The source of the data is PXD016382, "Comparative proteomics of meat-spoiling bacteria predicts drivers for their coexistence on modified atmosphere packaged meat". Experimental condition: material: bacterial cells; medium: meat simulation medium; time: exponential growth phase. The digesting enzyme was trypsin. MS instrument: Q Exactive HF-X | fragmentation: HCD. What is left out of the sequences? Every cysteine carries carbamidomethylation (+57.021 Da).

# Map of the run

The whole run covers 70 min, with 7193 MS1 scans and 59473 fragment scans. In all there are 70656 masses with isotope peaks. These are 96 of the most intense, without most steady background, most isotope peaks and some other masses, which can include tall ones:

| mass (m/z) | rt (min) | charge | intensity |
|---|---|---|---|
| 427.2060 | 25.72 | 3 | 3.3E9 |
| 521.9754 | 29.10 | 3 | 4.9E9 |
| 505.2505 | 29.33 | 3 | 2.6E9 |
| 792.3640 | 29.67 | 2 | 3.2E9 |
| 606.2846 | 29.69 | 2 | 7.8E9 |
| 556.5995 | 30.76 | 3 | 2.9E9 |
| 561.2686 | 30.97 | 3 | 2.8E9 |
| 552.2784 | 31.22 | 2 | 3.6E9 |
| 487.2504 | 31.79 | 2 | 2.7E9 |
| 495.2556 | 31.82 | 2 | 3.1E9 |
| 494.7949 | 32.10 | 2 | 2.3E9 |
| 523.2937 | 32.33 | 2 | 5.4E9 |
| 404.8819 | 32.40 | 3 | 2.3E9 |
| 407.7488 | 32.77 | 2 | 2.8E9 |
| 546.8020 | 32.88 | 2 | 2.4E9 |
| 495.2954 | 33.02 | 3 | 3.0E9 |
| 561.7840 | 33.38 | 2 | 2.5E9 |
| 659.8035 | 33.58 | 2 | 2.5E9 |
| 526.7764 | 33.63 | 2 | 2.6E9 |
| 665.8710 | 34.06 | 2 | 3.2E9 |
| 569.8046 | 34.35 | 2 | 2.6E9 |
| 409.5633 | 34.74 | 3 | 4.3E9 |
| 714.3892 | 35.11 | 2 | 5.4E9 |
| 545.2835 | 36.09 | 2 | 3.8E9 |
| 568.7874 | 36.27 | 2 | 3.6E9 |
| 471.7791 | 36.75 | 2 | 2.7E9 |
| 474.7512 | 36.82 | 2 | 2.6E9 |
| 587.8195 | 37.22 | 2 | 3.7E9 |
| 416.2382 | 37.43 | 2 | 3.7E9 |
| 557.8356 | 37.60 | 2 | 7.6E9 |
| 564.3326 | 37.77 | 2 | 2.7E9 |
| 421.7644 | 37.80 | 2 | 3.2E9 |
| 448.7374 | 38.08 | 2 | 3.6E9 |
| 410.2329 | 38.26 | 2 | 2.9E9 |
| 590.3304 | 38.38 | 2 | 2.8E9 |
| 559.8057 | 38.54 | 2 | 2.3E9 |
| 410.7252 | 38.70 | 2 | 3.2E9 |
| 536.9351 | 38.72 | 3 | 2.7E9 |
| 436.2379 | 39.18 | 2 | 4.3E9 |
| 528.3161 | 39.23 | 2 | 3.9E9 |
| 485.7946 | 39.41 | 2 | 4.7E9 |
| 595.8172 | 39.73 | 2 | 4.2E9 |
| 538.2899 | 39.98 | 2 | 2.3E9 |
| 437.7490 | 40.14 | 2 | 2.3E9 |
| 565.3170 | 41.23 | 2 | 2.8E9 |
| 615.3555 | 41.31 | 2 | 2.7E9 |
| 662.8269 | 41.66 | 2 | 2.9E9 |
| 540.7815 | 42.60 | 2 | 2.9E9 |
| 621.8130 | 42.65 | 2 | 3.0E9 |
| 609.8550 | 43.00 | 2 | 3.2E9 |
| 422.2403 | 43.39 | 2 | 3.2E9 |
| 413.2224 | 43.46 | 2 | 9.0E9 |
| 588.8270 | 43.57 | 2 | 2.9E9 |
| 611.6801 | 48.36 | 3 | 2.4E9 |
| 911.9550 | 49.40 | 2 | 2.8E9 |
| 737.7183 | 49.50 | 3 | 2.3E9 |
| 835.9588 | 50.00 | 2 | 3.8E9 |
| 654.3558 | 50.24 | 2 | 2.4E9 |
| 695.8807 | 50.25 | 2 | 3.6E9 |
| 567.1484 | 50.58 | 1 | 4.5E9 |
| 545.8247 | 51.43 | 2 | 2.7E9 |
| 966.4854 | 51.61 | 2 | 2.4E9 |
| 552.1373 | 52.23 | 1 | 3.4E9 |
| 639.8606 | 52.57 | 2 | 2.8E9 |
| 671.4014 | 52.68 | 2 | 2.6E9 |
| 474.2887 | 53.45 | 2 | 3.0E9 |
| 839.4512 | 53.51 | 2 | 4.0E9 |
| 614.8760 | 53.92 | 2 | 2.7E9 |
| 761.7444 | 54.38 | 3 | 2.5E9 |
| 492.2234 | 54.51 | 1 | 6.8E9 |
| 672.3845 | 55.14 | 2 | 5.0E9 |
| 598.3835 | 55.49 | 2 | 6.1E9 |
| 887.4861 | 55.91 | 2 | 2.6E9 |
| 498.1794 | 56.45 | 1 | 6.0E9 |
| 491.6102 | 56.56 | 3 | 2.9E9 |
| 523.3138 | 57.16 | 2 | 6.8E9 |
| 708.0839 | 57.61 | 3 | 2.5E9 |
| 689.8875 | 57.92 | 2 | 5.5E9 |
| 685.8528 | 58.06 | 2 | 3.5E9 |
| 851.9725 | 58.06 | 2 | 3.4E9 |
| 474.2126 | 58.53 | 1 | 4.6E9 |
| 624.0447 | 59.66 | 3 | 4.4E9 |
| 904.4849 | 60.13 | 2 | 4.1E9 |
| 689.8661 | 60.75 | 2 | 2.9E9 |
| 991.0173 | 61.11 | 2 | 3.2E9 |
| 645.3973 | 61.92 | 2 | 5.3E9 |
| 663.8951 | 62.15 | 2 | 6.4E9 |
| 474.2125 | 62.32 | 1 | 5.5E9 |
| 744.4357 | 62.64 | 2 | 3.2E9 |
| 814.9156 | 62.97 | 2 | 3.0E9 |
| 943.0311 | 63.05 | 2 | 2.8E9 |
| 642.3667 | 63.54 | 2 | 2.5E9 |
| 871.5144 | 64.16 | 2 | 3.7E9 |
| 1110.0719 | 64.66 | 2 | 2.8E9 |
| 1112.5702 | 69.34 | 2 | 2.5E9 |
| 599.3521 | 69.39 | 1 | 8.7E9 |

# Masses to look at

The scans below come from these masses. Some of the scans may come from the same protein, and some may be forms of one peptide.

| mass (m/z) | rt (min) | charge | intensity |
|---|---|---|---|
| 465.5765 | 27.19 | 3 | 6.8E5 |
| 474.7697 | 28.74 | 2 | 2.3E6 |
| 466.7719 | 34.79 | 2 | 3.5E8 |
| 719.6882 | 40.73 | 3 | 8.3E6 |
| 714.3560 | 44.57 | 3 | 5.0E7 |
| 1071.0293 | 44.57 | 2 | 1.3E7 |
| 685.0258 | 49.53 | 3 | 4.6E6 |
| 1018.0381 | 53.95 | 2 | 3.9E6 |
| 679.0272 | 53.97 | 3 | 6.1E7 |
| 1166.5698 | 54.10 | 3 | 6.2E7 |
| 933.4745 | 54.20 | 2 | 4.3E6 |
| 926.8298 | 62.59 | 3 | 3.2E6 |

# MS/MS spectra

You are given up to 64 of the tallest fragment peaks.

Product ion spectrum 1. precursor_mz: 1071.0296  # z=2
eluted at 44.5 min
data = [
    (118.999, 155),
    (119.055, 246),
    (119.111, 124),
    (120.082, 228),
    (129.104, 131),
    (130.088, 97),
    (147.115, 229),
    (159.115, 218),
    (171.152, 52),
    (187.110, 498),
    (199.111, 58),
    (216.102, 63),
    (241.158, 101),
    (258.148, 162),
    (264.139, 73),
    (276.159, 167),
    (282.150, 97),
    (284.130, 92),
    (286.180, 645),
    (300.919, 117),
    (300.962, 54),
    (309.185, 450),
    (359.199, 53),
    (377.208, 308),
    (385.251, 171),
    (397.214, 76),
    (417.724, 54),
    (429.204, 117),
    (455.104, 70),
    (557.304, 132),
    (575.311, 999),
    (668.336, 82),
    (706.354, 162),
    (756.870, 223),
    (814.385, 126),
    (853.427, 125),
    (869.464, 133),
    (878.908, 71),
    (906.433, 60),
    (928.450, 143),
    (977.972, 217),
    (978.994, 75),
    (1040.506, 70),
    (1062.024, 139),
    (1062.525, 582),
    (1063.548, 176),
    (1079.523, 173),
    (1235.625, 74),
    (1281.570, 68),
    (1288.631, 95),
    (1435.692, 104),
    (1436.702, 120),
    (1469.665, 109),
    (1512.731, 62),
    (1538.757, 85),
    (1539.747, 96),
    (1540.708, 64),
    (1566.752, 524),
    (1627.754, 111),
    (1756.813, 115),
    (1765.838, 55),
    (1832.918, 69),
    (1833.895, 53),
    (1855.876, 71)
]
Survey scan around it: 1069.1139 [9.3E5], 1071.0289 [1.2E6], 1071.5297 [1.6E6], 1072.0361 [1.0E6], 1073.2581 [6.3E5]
Candidates:
1) SVVVEDNYRPEFMPTTEK - 99%
Source protein: NADH oxidase (CKN69_08080, A0A7Z8G4T1)
Peak annotations: y1 +K at 147.115, y2 +E at 276.159, y3 +T at 377.208, y5 +PT at 575.311, y6 +M at 706.354, y7 +F at 853.427, y9 +PE at 1079.523, y10 +R at 1235.625, y12 +NY at 1512.731, y12++ at 756.870, y13 +D at 1627.754, y13++ at 814.385, y14 +E at 1756.813, y14++ at 878.908, y15 +V at 1855.876, y15++ at 928.450, y16++ +V at 977.972, b2 +SV at 187.110, b3 +V at 286.180, b4 +V at 385.251, b8 at 906.433, b11 +RPE at 1288.631, b12 +F at 1435.692, b13 +M at 1566.752, y1-H2O at 129.104, y1-NH3 at 130.088, y2-H2O at 258.148, y3-H2O at 359.199, y5-H2O at 557.304, a2 at 159.115, a13 at 1538.757, parent-H2O++ at 1062.024, internal PT at 199.111, internal PTTE at 429.204, imm F at 120.082, b12 M+1 at 1436.702, a13 M+1 at 1539.747

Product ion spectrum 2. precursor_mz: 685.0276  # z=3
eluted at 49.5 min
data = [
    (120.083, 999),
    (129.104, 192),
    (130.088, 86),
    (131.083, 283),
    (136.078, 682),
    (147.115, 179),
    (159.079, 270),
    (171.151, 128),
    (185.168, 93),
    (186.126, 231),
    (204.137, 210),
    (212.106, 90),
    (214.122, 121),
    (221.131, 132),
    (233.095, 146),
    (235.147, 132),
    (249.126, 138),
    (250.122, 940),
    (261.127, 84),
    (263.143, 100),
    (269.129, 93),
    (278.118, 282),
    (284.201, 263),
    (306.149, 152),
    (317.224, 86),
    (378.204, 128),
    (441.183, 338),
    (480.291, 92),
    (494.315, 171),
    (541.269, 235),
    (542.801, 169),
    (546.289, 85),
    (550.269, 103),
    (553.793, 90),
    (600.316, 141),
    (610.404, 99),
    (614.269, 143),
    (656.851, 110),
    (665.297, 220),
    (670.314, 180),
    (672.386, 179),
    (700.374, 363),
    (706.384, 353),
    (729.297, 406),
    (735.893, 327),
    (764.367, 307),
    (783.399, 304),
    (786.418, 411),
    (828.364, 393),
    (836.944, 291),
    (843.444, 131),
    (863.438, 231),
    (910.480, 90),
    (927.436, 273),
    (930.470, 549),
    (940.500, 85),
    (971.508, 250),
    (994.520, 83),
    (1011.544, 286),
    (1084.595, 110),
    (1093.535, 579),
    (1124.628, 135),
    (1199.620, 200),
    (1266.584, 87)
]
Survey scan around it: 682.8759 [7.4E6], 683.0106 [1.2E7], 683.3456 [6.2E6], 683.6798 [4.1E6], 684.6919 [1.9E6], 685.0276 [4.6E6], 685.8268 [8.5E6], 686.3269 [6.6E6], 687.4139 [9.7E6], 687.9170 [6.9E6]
Candidates:
1) GKIEMLPNGAIVVDEYM[Oxidation]R isolated at M+2 - 90%
Source protein: NADH oxidase (CKN69_08080, A0A7Z8G4T1)
Peak annotations: y4 at 614.269, y5 +D at 729.297, y6 +V at 828.364, y7 +V at 927.436, b2 +GK at 186.126, b6 at 672.386, b9 +PNG at 940.500, b10 +A at 1011.544, b11 +I at 1124.628, y4-CH4SO at 550.269, y5-CH4SO at 665.297, y6-CH4SO at 764.367, y7-CH4SO at 863.438, b10-NH3 at 994.520, b17-NH3++ at 930.470, internal PNG at 269.129, internal AIV at 284.201, imm Y at 136.078

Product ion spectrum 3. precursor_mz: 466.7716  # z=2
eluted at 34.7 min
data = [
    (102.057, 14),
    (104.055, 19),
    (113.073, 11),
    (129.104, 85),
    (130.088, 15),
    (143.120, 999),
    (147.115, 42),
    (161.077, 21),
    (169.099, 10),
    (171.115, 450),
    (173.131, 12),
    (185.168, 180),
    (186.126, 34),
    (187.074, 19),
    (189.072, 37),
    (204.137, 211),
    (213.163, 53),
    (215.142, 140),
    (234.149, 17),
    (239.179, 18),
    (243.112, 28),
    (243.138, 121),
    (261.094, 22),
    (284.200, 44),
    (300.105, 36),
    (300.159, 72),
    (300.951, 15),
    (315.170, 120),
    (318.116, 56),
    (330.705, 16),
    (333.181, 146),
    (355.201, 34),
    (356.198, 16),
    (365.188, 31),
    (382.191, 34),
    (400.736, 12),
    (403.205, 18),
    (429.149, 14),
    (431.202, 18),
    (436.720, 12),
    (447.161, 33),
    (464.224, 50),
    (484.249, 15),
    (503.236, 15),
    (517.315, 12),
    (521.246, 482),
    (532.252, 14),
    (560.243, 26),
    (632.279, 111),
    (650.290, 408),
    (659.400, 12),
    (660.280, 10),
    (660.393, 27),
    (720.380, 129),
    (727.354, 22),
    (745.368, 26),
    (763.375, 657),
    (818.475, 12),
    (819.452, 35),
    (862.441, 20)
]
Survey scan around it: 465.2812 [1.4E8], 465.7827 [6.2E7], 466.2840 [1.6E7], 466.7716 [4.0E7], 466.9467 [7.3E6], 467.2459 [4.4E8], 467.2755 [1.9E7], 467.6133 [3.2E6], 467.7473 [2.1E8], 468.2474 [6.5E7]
Candidates:
1) IVGGQIMSK - 80%
2) IVGGQLMSK - 10%
I/L variants: identical fragment masses.
Source protein: NADH oxidase (CKN69_08080, A0A7Z8G4T1)
Peak annotations, taking the likeliest candidate: y1 +K at 147.115, y2 +S at 234.149, y3 +M at 365.188, y7 at 720.380, y8 +V at 819.452, b2 +IV at 213.163, y1-H2O at 129.104, y1-NH3 at 130.088, a2 at 185.168, imm M at 104.055
Further peaks fit a co-eluting peptide: AVLEGMEGK (2+), giving b2 at 171.115, y2 at 204.137, b3 at 284.200, y3 at 333.181, y4 at 464.224, y5 at 521.246, y6 at 650.290, y7 at 763.375, y8 at 862.441

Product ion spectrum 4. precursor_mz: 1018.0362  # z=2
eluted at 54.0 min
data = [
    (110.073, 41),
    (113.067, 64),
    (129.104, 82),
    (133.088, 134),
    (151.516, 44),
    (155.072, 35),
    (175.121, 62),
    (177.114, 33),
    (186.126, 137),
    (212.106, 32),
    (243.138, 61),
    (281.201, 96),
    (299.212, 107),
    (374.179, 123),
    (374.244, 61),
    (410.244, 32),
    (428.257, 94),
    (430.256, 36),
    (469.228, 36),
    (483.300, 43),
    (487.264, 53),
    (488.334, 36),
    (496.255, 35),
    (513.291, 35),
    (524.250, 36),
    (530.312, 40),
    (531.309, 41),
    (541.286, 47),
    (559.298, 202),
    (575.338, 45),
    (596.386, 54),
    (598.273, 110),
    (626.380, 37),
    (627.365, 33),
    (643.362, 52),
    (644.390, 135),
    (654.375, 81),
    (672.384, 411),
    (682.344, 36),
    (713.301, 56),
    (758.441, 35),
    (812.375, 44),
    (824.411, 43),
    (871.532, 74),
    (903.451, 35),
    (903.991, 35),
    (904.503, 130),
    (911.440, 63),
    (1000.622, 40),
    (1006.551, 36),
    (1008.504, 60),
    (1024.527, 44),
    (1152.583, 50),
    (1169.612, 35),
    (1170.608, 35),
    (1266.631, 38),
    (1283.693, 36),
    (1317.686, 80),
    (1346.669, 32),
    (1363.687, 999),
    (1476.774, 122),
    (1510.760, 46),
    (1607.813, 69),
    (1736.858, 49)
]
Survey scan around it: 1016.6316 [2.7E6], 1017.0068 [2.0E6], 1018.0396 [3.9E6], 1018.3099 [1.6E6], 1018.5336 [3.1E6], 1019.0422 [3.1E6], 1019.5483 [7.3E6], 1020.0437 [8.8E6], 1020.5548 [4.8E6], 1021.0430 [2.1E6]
Candidates:
1) GKIEMLPNGAIVVDEYMR - 99%
Source protein: NADH oxidase (CKN69_08080, A0A7Z8G4T1)
Peak annotations: y1 +R at 175.121, y3 +YM at 469.228, y4 +E at 598.273, y5 +D at 713.301, y6 +V at 812.375, y7 +V at 911.440, y8 +I at 1024.527, y10 +GA at 1152.583, y11 +N at 1266.631, y12 +P at 1363.687, y12++ at 682.344, y13 +L at 1476.774, y14 +M at 1607.813, y15 +E at 1736.858, b2 +GK at 186.126, b3 +I at 299.212, b4 +E at 428.257, b5 +M at 559.298, b6 +L at 672.384, y12-NH3 at 1346.669, b3-H2O at 281.201, b4-H2O at 410.244, b5-H2O at 541.286, b6-H2O at 654.375, a6 at 644.390, internal PN at 212.106, internal IE at 243.138, internal IEM at 374.179, internal IEML at 487.264

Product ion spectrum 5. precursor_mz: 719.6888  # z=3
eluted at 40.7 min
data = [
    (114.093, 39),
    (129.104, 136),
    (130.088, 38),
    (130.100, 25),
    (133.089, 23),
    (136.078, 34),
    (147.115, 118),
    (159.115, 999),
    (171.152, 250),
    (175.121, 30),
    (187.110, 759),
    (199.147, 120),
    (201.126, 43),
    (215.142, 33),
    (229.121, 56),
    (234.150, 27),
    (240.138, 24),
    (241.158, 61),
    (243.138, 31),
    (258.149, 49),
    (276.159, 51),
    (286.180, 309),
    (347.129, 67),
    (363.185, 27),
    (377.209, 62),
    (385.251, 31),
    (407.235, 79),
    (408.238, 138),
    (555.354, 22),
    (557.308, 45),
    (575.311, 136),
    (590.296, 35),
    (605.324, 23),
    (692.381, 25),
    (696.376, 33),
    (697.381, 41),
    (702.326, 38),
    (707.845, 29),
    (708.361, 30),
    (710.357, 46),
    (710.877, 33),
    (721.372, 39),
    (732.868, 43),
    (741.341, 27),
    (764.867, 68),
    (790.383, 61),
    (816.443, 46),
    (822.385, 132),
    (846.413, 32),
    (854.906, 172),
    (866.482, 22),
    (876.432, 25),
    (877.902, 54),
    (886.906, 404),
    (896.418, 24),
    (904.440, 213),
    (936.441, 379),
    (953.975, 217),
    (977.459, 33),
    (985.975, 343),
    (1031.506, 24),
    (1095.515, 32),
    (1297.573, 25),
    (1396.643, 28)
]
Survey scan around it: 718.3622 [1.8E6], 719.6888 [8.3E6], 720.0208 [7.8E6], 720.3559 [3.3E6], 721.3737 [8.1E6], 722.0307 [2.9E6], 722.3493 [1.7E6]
Compared with scan 1, this peptide measures about 16.00 Da heavier. The peaks in common include scan 1's b2, b3, b4, y1, y2, y3 and y5. Moved by the same mass, divided by the ion's charge: that scan's y9 to 1095.515, y12++ to 764.867, y13++ to 822.385, y14++ to 886.906, y15++ to 936.441.
Candidates:
1) SVVVEDNYRPEFM[Oxidation]PTTEK - 99%
Source protein: NADH oxidase (CKN69_08080, A0A7Z8G4T1)
Peak annotations: y1 +K at 147.115, y2 +E at 276.159, y3 +T at 377.209, y5 +PT at 575.311, y9 at 1095.515, y11++ +YR at 707.845, y12++ +N at 764.867, y13++ +D at 822.385, y14++ +E at 886.906, y15++ +V at 936.441, y16++ +V at 985.975, b2 +SV at 187.110, b3 +V at 286.180, b4 +V at 385.251, y1-H2O at 129.104, y1-NH3 at 130.088, y2-H2O at 258.149, y12-CH4SO++ at 732.868, y13-CH4SO++ at 790.383, y14-CH4SO++ at 854.906, y14-H2O++ at 877.902, y15-CH4SO++ at 904.440, y16-CH4SO++ at 953.975, y16-NH3++ at 977.459, a2 at 159.115, internal VV-CO at 171.152, internal VV at 199.147, internal VE-CO at 201.126, internal VE at 229.121, imm Y at 136.078

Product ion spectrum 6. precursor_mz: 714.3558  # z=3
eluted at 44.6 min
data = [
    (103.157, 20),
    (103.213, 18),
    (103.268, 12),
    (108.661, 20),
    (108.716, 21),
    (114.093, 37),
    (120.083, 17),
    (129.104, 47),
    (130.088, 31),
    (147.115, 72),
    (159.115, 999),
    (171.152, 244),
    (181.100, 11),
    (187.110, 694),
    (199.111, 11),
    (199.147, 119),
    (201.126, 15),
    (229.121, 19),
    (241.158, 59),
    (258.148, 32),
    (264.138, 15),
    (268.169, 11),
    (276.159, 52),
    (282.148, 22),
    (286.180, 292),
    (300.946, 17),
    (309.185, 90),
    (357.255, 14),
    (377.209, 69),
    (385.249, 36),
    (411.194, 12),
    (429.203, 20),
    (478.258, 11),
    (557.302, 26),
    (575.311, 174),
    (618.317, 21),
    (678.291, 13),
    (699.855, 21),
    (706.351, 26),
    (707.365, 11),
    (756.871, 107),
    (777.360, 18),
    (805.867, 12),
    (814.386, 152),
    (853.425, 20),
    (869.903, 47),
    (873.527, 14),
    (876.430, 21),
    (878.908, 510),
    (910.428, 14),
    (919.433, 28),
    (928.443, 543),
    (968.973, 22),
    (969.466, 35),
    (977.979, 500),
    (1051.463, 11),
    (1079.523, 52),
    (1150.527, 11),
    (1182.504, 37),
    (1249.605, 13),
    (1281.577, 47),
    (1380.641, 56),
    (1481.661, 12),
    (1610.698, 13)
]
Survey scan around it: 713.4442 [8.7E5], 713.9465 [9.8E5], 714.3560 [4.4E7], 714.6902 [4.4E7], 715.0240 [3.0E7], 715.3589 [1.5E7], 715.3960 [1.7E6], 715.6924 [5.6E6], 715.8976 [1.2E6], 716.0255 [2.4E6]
The same neutral mass as scan 1, in a different charge state and at about the same time. Shared peaks include that scan's y6, y7, y9, y12++, y13++, y14++, y15++ and y16++.
Candidates:
1) SVVVEDNYRPEFMPTTEK - 99%
Source protein: NADH oxidase (CKN69_08080, A0A7Z8G4T1)
Peak annotations: y1 +K at 147.115, y2 +E at 276.159, y3 +T at 377.209, y4 +T at 478.258, y5 +P at 575.311, y6 +M at 706.351, y7 +F at 853.425, y9 +PE at 1079.523, y10++ +R at 618.317, y11++ +Y at 699.855, y12++ +N at 756.871, y13++ +D at 814.386, y14++ +E at 878.908, y15++ +V at 928.443, y16++ +V at 977.979, b2 +SV at 187.110, b3 +V at 286.180, b4 +V at 385.249, y1-H2O at 129.104, y1-NH3 at 130.088, y2-H2O at 258.148, y5-H2O at 557.302, y13-NH3++ at 805.867, y14-H2O++ at 869.903, y15-H2O++ at 919.433, y16-H2O++ at 968.973, y16-NH3++ at 969.466, b3-H2O at 268.169, a2 at 159.115, a4 at 357.255, internal VV-CO at 171.152, internal PT-H2O at 181.100, internal PT at 199.111, internal VV at 199.147, internal VE-CO at 201.126, internal VE at 229.121, internal PTTE at 429.203, imm F at 120.083

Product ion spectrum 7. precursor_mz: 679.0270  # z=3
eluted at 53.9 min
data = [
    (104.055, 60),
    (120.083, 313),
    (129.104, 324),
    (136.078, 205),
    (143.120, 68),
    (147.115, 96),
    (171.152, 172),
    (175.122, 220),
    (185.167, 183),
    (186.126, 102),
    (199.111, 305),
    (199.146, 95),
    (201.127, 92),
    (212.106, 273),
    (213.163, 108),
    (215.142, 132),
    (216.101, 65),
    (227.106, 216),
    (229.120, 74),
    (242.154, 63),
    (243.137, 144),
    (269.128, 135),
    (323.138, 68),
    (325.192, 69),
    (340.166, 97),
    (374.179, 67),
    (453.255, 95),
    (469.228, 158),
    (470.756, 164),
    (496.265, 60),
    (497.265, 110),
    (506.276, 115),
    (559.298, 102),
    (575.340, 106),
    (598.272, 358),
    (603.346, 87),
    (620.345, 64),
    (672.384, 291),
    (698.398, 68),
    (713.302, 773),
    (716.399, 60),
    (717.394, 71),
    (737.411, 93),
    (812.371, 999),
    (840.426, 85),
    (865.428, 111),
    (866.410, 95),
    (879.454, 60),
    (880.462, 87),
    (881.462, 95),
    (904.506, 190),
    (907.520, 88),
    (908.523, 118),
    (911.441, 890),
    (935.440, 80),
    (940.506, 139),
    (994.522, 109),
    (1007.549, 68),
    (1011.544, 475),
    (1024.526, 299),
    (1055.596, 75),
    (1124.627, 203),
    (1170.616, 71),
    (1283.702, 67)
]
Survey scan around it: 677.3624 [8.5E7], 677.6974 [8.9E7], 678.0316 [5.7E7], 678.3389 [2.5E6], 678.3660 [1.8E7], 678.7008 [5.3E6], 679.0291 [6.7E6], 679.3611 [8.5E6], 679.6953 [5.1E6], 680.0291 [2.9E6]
The same neutral mass as scan 4, at another charge and at about the same time. Shared peaks include that scan's b6, y1, y3, y4, y5, y6, y7 and y8.
Candidates:
1) GKIEMLPNGAIVVDEYMR - 99%
Source protein: NADH oxidase (CKN69_08080, A0A7Z8G4T1)
Peak annotations: y1 +R at 175.122, y3 +YM at 469.228, y4 +E at 598.272, y5 +D at 713.302, y6 +V at 812.371, y7 +V at 911.441, y8 +I at 1024.526, b2 +GK at 186.126, b5 +IEM at 559.298, b6 +L at 672.384, b9 +PNG at 940.506, b9++ at 470.756, b10 +A at 1011.544, b10++ at 506.276, b11 +I at 1124.627, b10-NH3 at 994.522, b10-H2O++ at 497.265, b12-H2O++ at 603.346, internal VV-CO at 171.152, internal IV-CO at 185.167, internal VV at 199.146, internal PN at 212.106, internal IV at 213.163, internal IE-CO at 215.142, internal GAI at 242.154, internal IE at 243.137, internal PNG at 269.128, internal LPN at 325.192, internal PNGA at 340.166, internal IEM at 374.179, internal PNGAI at 453.255, imm M at 104.055, imm Y at 136.078

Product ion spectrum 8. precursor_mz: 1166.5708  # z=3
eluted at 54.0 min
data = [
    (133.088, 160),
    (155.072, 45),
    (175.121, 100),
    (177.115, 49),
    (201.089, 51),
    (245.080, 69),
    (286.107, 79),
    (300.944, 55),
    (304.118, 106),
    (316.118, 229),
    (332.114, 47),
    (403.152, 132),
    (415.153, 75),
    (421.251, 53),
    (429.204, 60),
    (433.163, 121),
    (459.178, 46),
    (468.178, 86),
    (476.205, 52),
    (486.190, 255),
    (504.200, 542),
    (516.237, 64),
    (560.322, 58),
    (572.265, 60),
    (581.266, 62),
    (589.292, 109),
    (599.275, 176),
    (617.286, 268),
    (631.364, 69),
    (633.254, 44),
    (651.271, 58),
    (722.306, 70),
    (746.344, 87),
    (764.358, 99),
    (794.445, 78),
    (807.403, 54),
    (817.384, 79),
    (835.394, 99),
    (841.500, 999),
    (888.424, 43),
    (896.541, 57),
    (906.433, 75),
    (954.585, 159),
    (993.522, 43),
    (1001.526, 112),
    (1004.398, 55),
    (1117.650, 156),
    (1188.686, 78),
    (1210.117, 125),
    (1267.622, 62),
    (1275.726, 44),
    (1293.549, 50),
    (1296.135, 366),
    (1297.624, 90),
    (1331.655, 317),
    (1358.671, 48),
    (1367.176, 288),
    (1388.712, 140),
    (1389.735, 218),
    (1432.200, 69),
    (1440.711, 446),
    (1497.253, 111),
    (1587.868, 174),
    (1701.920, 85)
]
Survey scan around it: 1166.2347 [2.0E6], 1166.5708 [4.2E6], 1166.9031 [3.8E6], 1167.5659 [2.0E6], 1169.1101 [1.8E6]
Candidates:
1) TSDEAIFAAGDSCAVHYNPTGGSAYIPLATNAVR isolated at M+1 - 99%
Source protein: NADH oxidase (CKN69_08080, A0A7Z8G4T1)
Peak annotations: y1 +R at 175.121, y5 at 560.322, y6 +A at 631.364, y8 +PL at 841.500, y8++ at 421.251, y9 +I at 954.585, y10 +Y at 1117.650, y11 +A at 1188.686, y12 +S at 1275.726, y16 at 1587.868, y16++ at 794.445, y17 +N at 1701.920, y19++ +HY at 1001.526, y23++ at 1210.117, y24++ +D at 1267.622, y25++ +G at 1296.135, y26++ +A at 1331.655, y27++ +A at 1367.176, y28++ +F at 1440.711, y29++ +I at 1497.253, b3 +TSD at 304.118, b4 +E at 433.163, b5 +A at 504.200, b6 +I at 617.286, b7 +F at 764.358, b8 +A at 835.394, b9 +A at 906.433, y27-NH3++ at 1358.671, y28-NH3++ at 1432.200, b3-H2O at 286.107, b4-H2O at 415.153, b5-H2O at 486.190, b6-H2O at 599.275, b7-H2O at 746.344, b8-H2O at 817.384, b9-H2O at 888.424, a5 at 476.205, a6 at 589.292, a8 at 807.403, internal EA at 201.089, internal DE at 245.080, internal DEA at 316.118, internal SDE at 332.114, internal SDEA at 403.152, internal DEAI at 429.204

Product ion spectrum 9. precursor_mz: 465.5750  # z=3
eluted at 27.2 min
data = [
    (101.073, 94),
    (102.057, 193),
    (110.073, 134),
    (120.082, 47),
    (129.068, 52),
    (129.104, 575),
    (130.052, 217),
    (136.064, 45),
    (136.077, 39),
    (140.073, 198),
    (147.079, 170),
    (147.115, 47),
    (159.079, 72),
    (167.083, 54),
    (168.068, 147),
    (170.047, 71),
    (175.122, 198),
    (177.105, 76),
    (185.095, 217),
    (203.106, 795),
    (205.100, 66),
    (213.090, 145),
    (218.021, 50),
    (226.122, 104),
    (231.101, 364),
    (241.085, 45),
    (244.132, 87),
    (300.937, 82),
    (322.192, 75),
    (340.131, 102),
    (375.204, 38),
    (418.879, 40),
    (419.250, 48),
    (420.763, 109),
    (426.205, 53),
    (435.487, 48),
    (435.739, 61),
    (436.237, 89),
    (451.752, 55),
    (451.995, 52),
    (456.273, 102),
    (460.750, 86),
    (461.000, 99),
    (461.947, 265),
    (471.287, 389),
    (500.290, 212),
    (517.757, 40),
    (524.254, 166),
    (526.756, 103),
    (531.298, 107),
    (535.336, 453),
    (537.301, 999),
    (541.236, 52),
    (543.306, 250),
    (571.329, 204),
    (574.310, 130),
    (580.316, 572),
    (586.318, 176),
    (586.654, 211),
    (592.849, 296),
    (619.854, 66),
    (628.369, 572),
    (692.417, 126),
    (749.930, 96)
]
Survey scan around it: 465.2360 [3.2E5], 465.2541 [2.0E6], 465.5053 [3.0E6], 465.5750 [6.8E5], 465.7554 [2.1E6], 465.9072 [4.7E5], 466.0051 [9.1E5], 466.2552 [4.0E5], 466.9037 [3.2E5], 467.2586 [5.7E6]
Candidates: no reliable match

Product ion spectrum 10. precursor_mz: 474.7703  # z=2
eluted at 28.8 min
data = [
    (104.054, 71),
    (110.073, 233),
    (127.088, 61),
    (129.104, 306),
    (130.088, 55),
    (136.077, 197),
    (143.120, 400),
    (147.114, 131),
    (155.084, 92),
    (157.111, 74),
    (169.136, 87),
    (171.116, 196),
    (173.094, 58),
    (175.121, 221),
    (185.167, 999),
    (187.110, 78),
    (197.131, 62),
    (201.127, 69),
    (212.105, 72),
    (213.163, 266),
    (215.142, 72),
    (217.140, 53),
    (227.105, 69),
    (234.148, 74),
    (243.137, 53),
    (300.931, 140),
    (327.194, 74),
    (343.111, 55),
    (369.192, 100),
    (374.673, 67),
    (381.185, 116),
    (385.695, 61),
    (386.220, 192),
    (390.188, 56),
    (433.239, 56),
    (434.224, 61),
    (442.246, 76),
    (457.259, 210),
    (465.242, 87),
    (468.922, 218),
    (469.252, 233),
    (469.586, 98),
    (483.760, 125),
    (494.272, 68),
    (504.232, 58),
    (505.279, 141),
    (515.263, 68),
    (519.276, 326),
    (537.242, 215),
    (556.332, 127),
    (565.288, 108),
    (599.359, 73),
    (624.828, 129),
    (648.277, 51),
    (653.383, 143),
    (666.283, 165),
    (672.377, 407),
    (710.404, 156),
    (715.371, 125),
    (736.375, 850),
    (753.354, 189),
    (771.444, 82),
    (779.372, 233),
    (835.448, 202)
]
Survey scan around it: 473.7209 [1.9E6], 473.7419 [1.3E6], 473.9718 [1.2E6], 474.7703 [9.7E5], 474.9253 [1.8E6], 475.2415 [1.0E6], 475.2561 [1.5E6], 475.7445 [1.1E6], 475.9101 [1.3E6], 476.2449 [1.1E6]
Candidates:
1) IVGGQIM[Oxidation]SK - 85%
2) IVGGQLM[Oxidation]SK - 15%
I/L variants: identical fragment masses.
Source protein: NADH oxidase (CKN69_08080, A0A7Z8G4T1)
Peak annotations, taking the likeliest candidate: y1 +K at 147.114, y2 +S at 234.148, y3 +M[Oxidation] at 381.185, y4 +I at 494.272, y7 +GGQ at 736.375, y8 +V at 835.448, b2 +IV at 213.163, y1-H2O at 129.104, y1-NH3 at 130.088, y7-CH4SO at 672.377, y8-CH4SO at 771.444, a2 at 185.167, imm M at 104.054

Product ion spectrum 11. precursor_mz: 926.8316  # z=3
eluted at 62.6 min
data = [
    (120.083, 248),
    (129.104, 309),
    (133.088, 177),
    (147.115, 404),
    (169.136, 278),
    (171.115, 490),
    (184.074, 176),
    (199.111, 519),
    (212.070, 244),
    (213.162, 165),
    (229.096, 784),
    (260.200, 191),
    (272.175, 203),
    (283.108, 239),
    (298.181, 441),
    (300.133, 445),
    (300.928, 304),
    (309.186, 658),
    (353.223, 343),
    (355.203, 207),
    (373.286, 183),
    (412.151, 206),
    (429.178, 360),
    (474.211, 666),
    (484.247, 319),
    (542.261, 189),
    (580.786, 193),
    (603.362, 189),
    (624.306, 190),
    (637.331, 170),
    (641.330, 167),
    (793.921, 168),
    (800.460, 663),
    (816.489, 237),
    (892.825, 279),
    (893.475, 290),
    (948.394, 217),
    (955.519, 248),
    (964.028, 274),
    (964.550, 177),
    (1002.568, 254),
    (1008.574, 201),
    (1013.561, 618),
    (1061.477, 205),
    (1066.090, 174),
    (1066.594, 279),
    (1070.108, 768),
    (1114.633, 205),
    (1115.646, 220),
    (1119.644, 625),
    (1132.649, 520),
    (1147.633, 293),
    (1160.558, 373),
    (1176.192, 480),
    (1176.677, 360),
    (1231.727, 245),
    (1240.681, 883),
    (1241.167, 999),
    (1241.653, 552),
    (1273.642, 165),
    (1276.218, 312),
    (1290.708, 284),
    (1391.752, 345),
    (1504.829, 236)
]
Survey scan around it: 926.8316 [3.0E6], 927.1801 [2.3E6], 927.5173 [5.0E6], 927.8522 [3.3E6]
Candidates:
1) TPVGEYDADLVILCVGFKPNTDLLK isolated at M+1 - 99%
Source protein: NADH oxidase (CKN69_08080, A0A7Z8G4T1)
Peak annotations: y1 +K at 147.115, y2 +L at 260.200, y3 +L at 373.286, y7 at 800.460, y10 +GFK at 1132.649, y11 +V at 1231.727, y12 +C at 1391.752, y13 +L at 1504.829, y18++ at 1008.574, y19++ +D at 1066.090, y20++ +Y at 1147.633, b2 +TP at 199.111, b3 +V at 298.181, b4 +G at 355.203, b5 +E at 484.247, b9 at 948.394, b11 +LV at 1160.558, b12 +I at 1273.642, y1-H2O at 129.104, y10-H2O at 1114.633, y17-NH3++ at 964.550, a2 at 171.115, imm F at 120.083, y19++ M+1 at 1066.594

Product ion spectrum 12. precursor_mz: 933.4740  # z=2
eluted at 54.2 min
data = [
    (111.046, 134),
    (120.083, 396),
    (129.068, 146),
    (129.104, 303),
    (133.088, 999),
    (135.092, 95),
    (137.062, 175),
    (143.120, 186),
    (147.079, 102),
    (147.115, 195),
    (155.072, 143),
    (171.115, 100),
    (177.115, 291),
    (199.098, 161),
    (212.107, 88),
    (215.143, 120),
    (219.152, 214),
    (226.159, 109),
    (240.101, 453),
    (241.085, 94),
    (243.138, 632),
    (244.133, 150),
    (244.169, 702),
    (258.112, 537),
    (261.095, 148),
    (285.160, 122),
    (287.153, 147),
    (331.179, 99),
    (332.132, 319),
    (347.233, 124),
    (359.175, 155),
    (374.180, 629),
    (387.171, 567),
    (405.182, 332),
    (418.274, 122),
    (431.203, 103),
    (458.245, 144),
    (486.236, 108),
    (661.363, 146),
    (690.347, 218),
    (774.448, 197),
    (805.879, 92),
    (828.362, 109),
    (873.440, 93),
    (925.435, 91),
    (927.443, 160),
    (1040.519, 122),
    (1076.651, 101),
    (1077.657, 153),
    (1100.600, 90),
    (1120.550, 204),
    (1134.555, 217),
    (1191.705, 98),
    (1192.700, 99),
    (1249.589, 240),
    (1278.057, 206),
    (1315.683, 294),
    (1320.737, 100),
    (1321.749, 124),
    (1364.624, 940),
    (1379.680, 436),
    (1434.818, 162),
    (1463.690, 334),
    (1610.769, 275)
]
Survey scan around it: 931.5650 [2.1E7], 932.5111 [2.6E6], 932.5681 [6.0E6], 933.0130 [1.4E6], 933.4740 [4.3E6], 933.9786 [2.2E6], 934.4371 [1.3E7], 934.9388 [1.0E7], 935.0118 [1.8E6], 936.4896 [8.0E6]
Candidates:
1) IEMLPNGAIVVDEYM[Oxidation]R - 90%
Source protein: NADH oxidase (CKN69_08080, A0A7Z8G4T1)
Peak annotations: y6 at 828.362, y7 +V at 927.443, y8 +I at 1040.519, y12 at 1379.680, y12++ at 690.347, b2 +IE at 243.138, b3 +M at 374.180, y12-CH4SO at 1315.683, a2 at 215.143

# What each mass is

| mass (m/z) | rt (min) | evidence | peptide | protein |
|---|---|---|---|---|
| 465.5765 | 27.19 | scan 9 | not assigned | - |
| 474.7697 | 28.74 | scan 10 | IVGGQIM[Oxidation]SK | NADH oxidase (A0A7Z8G4T1) |
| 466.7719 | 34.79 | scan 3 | IVGGQIMSK (I or L uncertain) | NADH oxidase (A0A7Z8G4T1) |
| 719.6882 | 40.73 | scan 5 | SVVVEDNYRPEFM[Oxidation]PTTEK | NADH oxidase (A0A7Z8G4T1) |
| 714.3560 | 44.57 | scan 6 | SVVVEDNYRPEFMPTTEK | NADH oxidase (A0A7Z8G4T1) |
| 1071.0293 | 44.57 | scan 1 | SVVVEDNYRPEFMPTTEK | NADH oxidase (A0A7Z8G4T1) |
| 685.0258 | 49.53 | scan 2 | GKIEMLPNGAIVVDEYM[Oxidation]R isolated at M+2 | NADH oxidase (A0A7Z8G4T1) |
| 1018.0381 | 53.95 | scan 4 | GKIEMLPNGAIVVDEYMR | NADH oxidase (A0A7Z8G4T1) |
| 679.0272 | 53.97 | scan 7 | GKIEMLPNGAIVVDEYMR | NADH oxidase (A0A7Z8G4T1) |
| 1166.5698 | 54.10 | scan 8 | TSDEAIFAAGDSCAVHYNPTGGSAYIPLATNAVR isolated at M+1 | NADH oxidase (A0A7Z8G4T1) |
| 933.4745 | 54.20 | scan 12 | IEMLPNGAIVVDEYM[Oxidation]R | NADH oxidase (A0A7Z8G4T1) |
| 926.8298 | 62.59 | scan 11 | TPVGEYDADLVILCVGFKPNTDLLK isolated at M+1 | NADH oxidase (A0A7Z8G4T1) |

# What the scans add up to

- Scans 1, 2, 3, 4, 5, 6, 7, 8, 10, 11 and 12: 6 peptides of NADH oxidase (CKN69_08080, A0A7Z8G4T1). These scans cover residues 228-304, 355-372 and 386-394 of its 451 residues.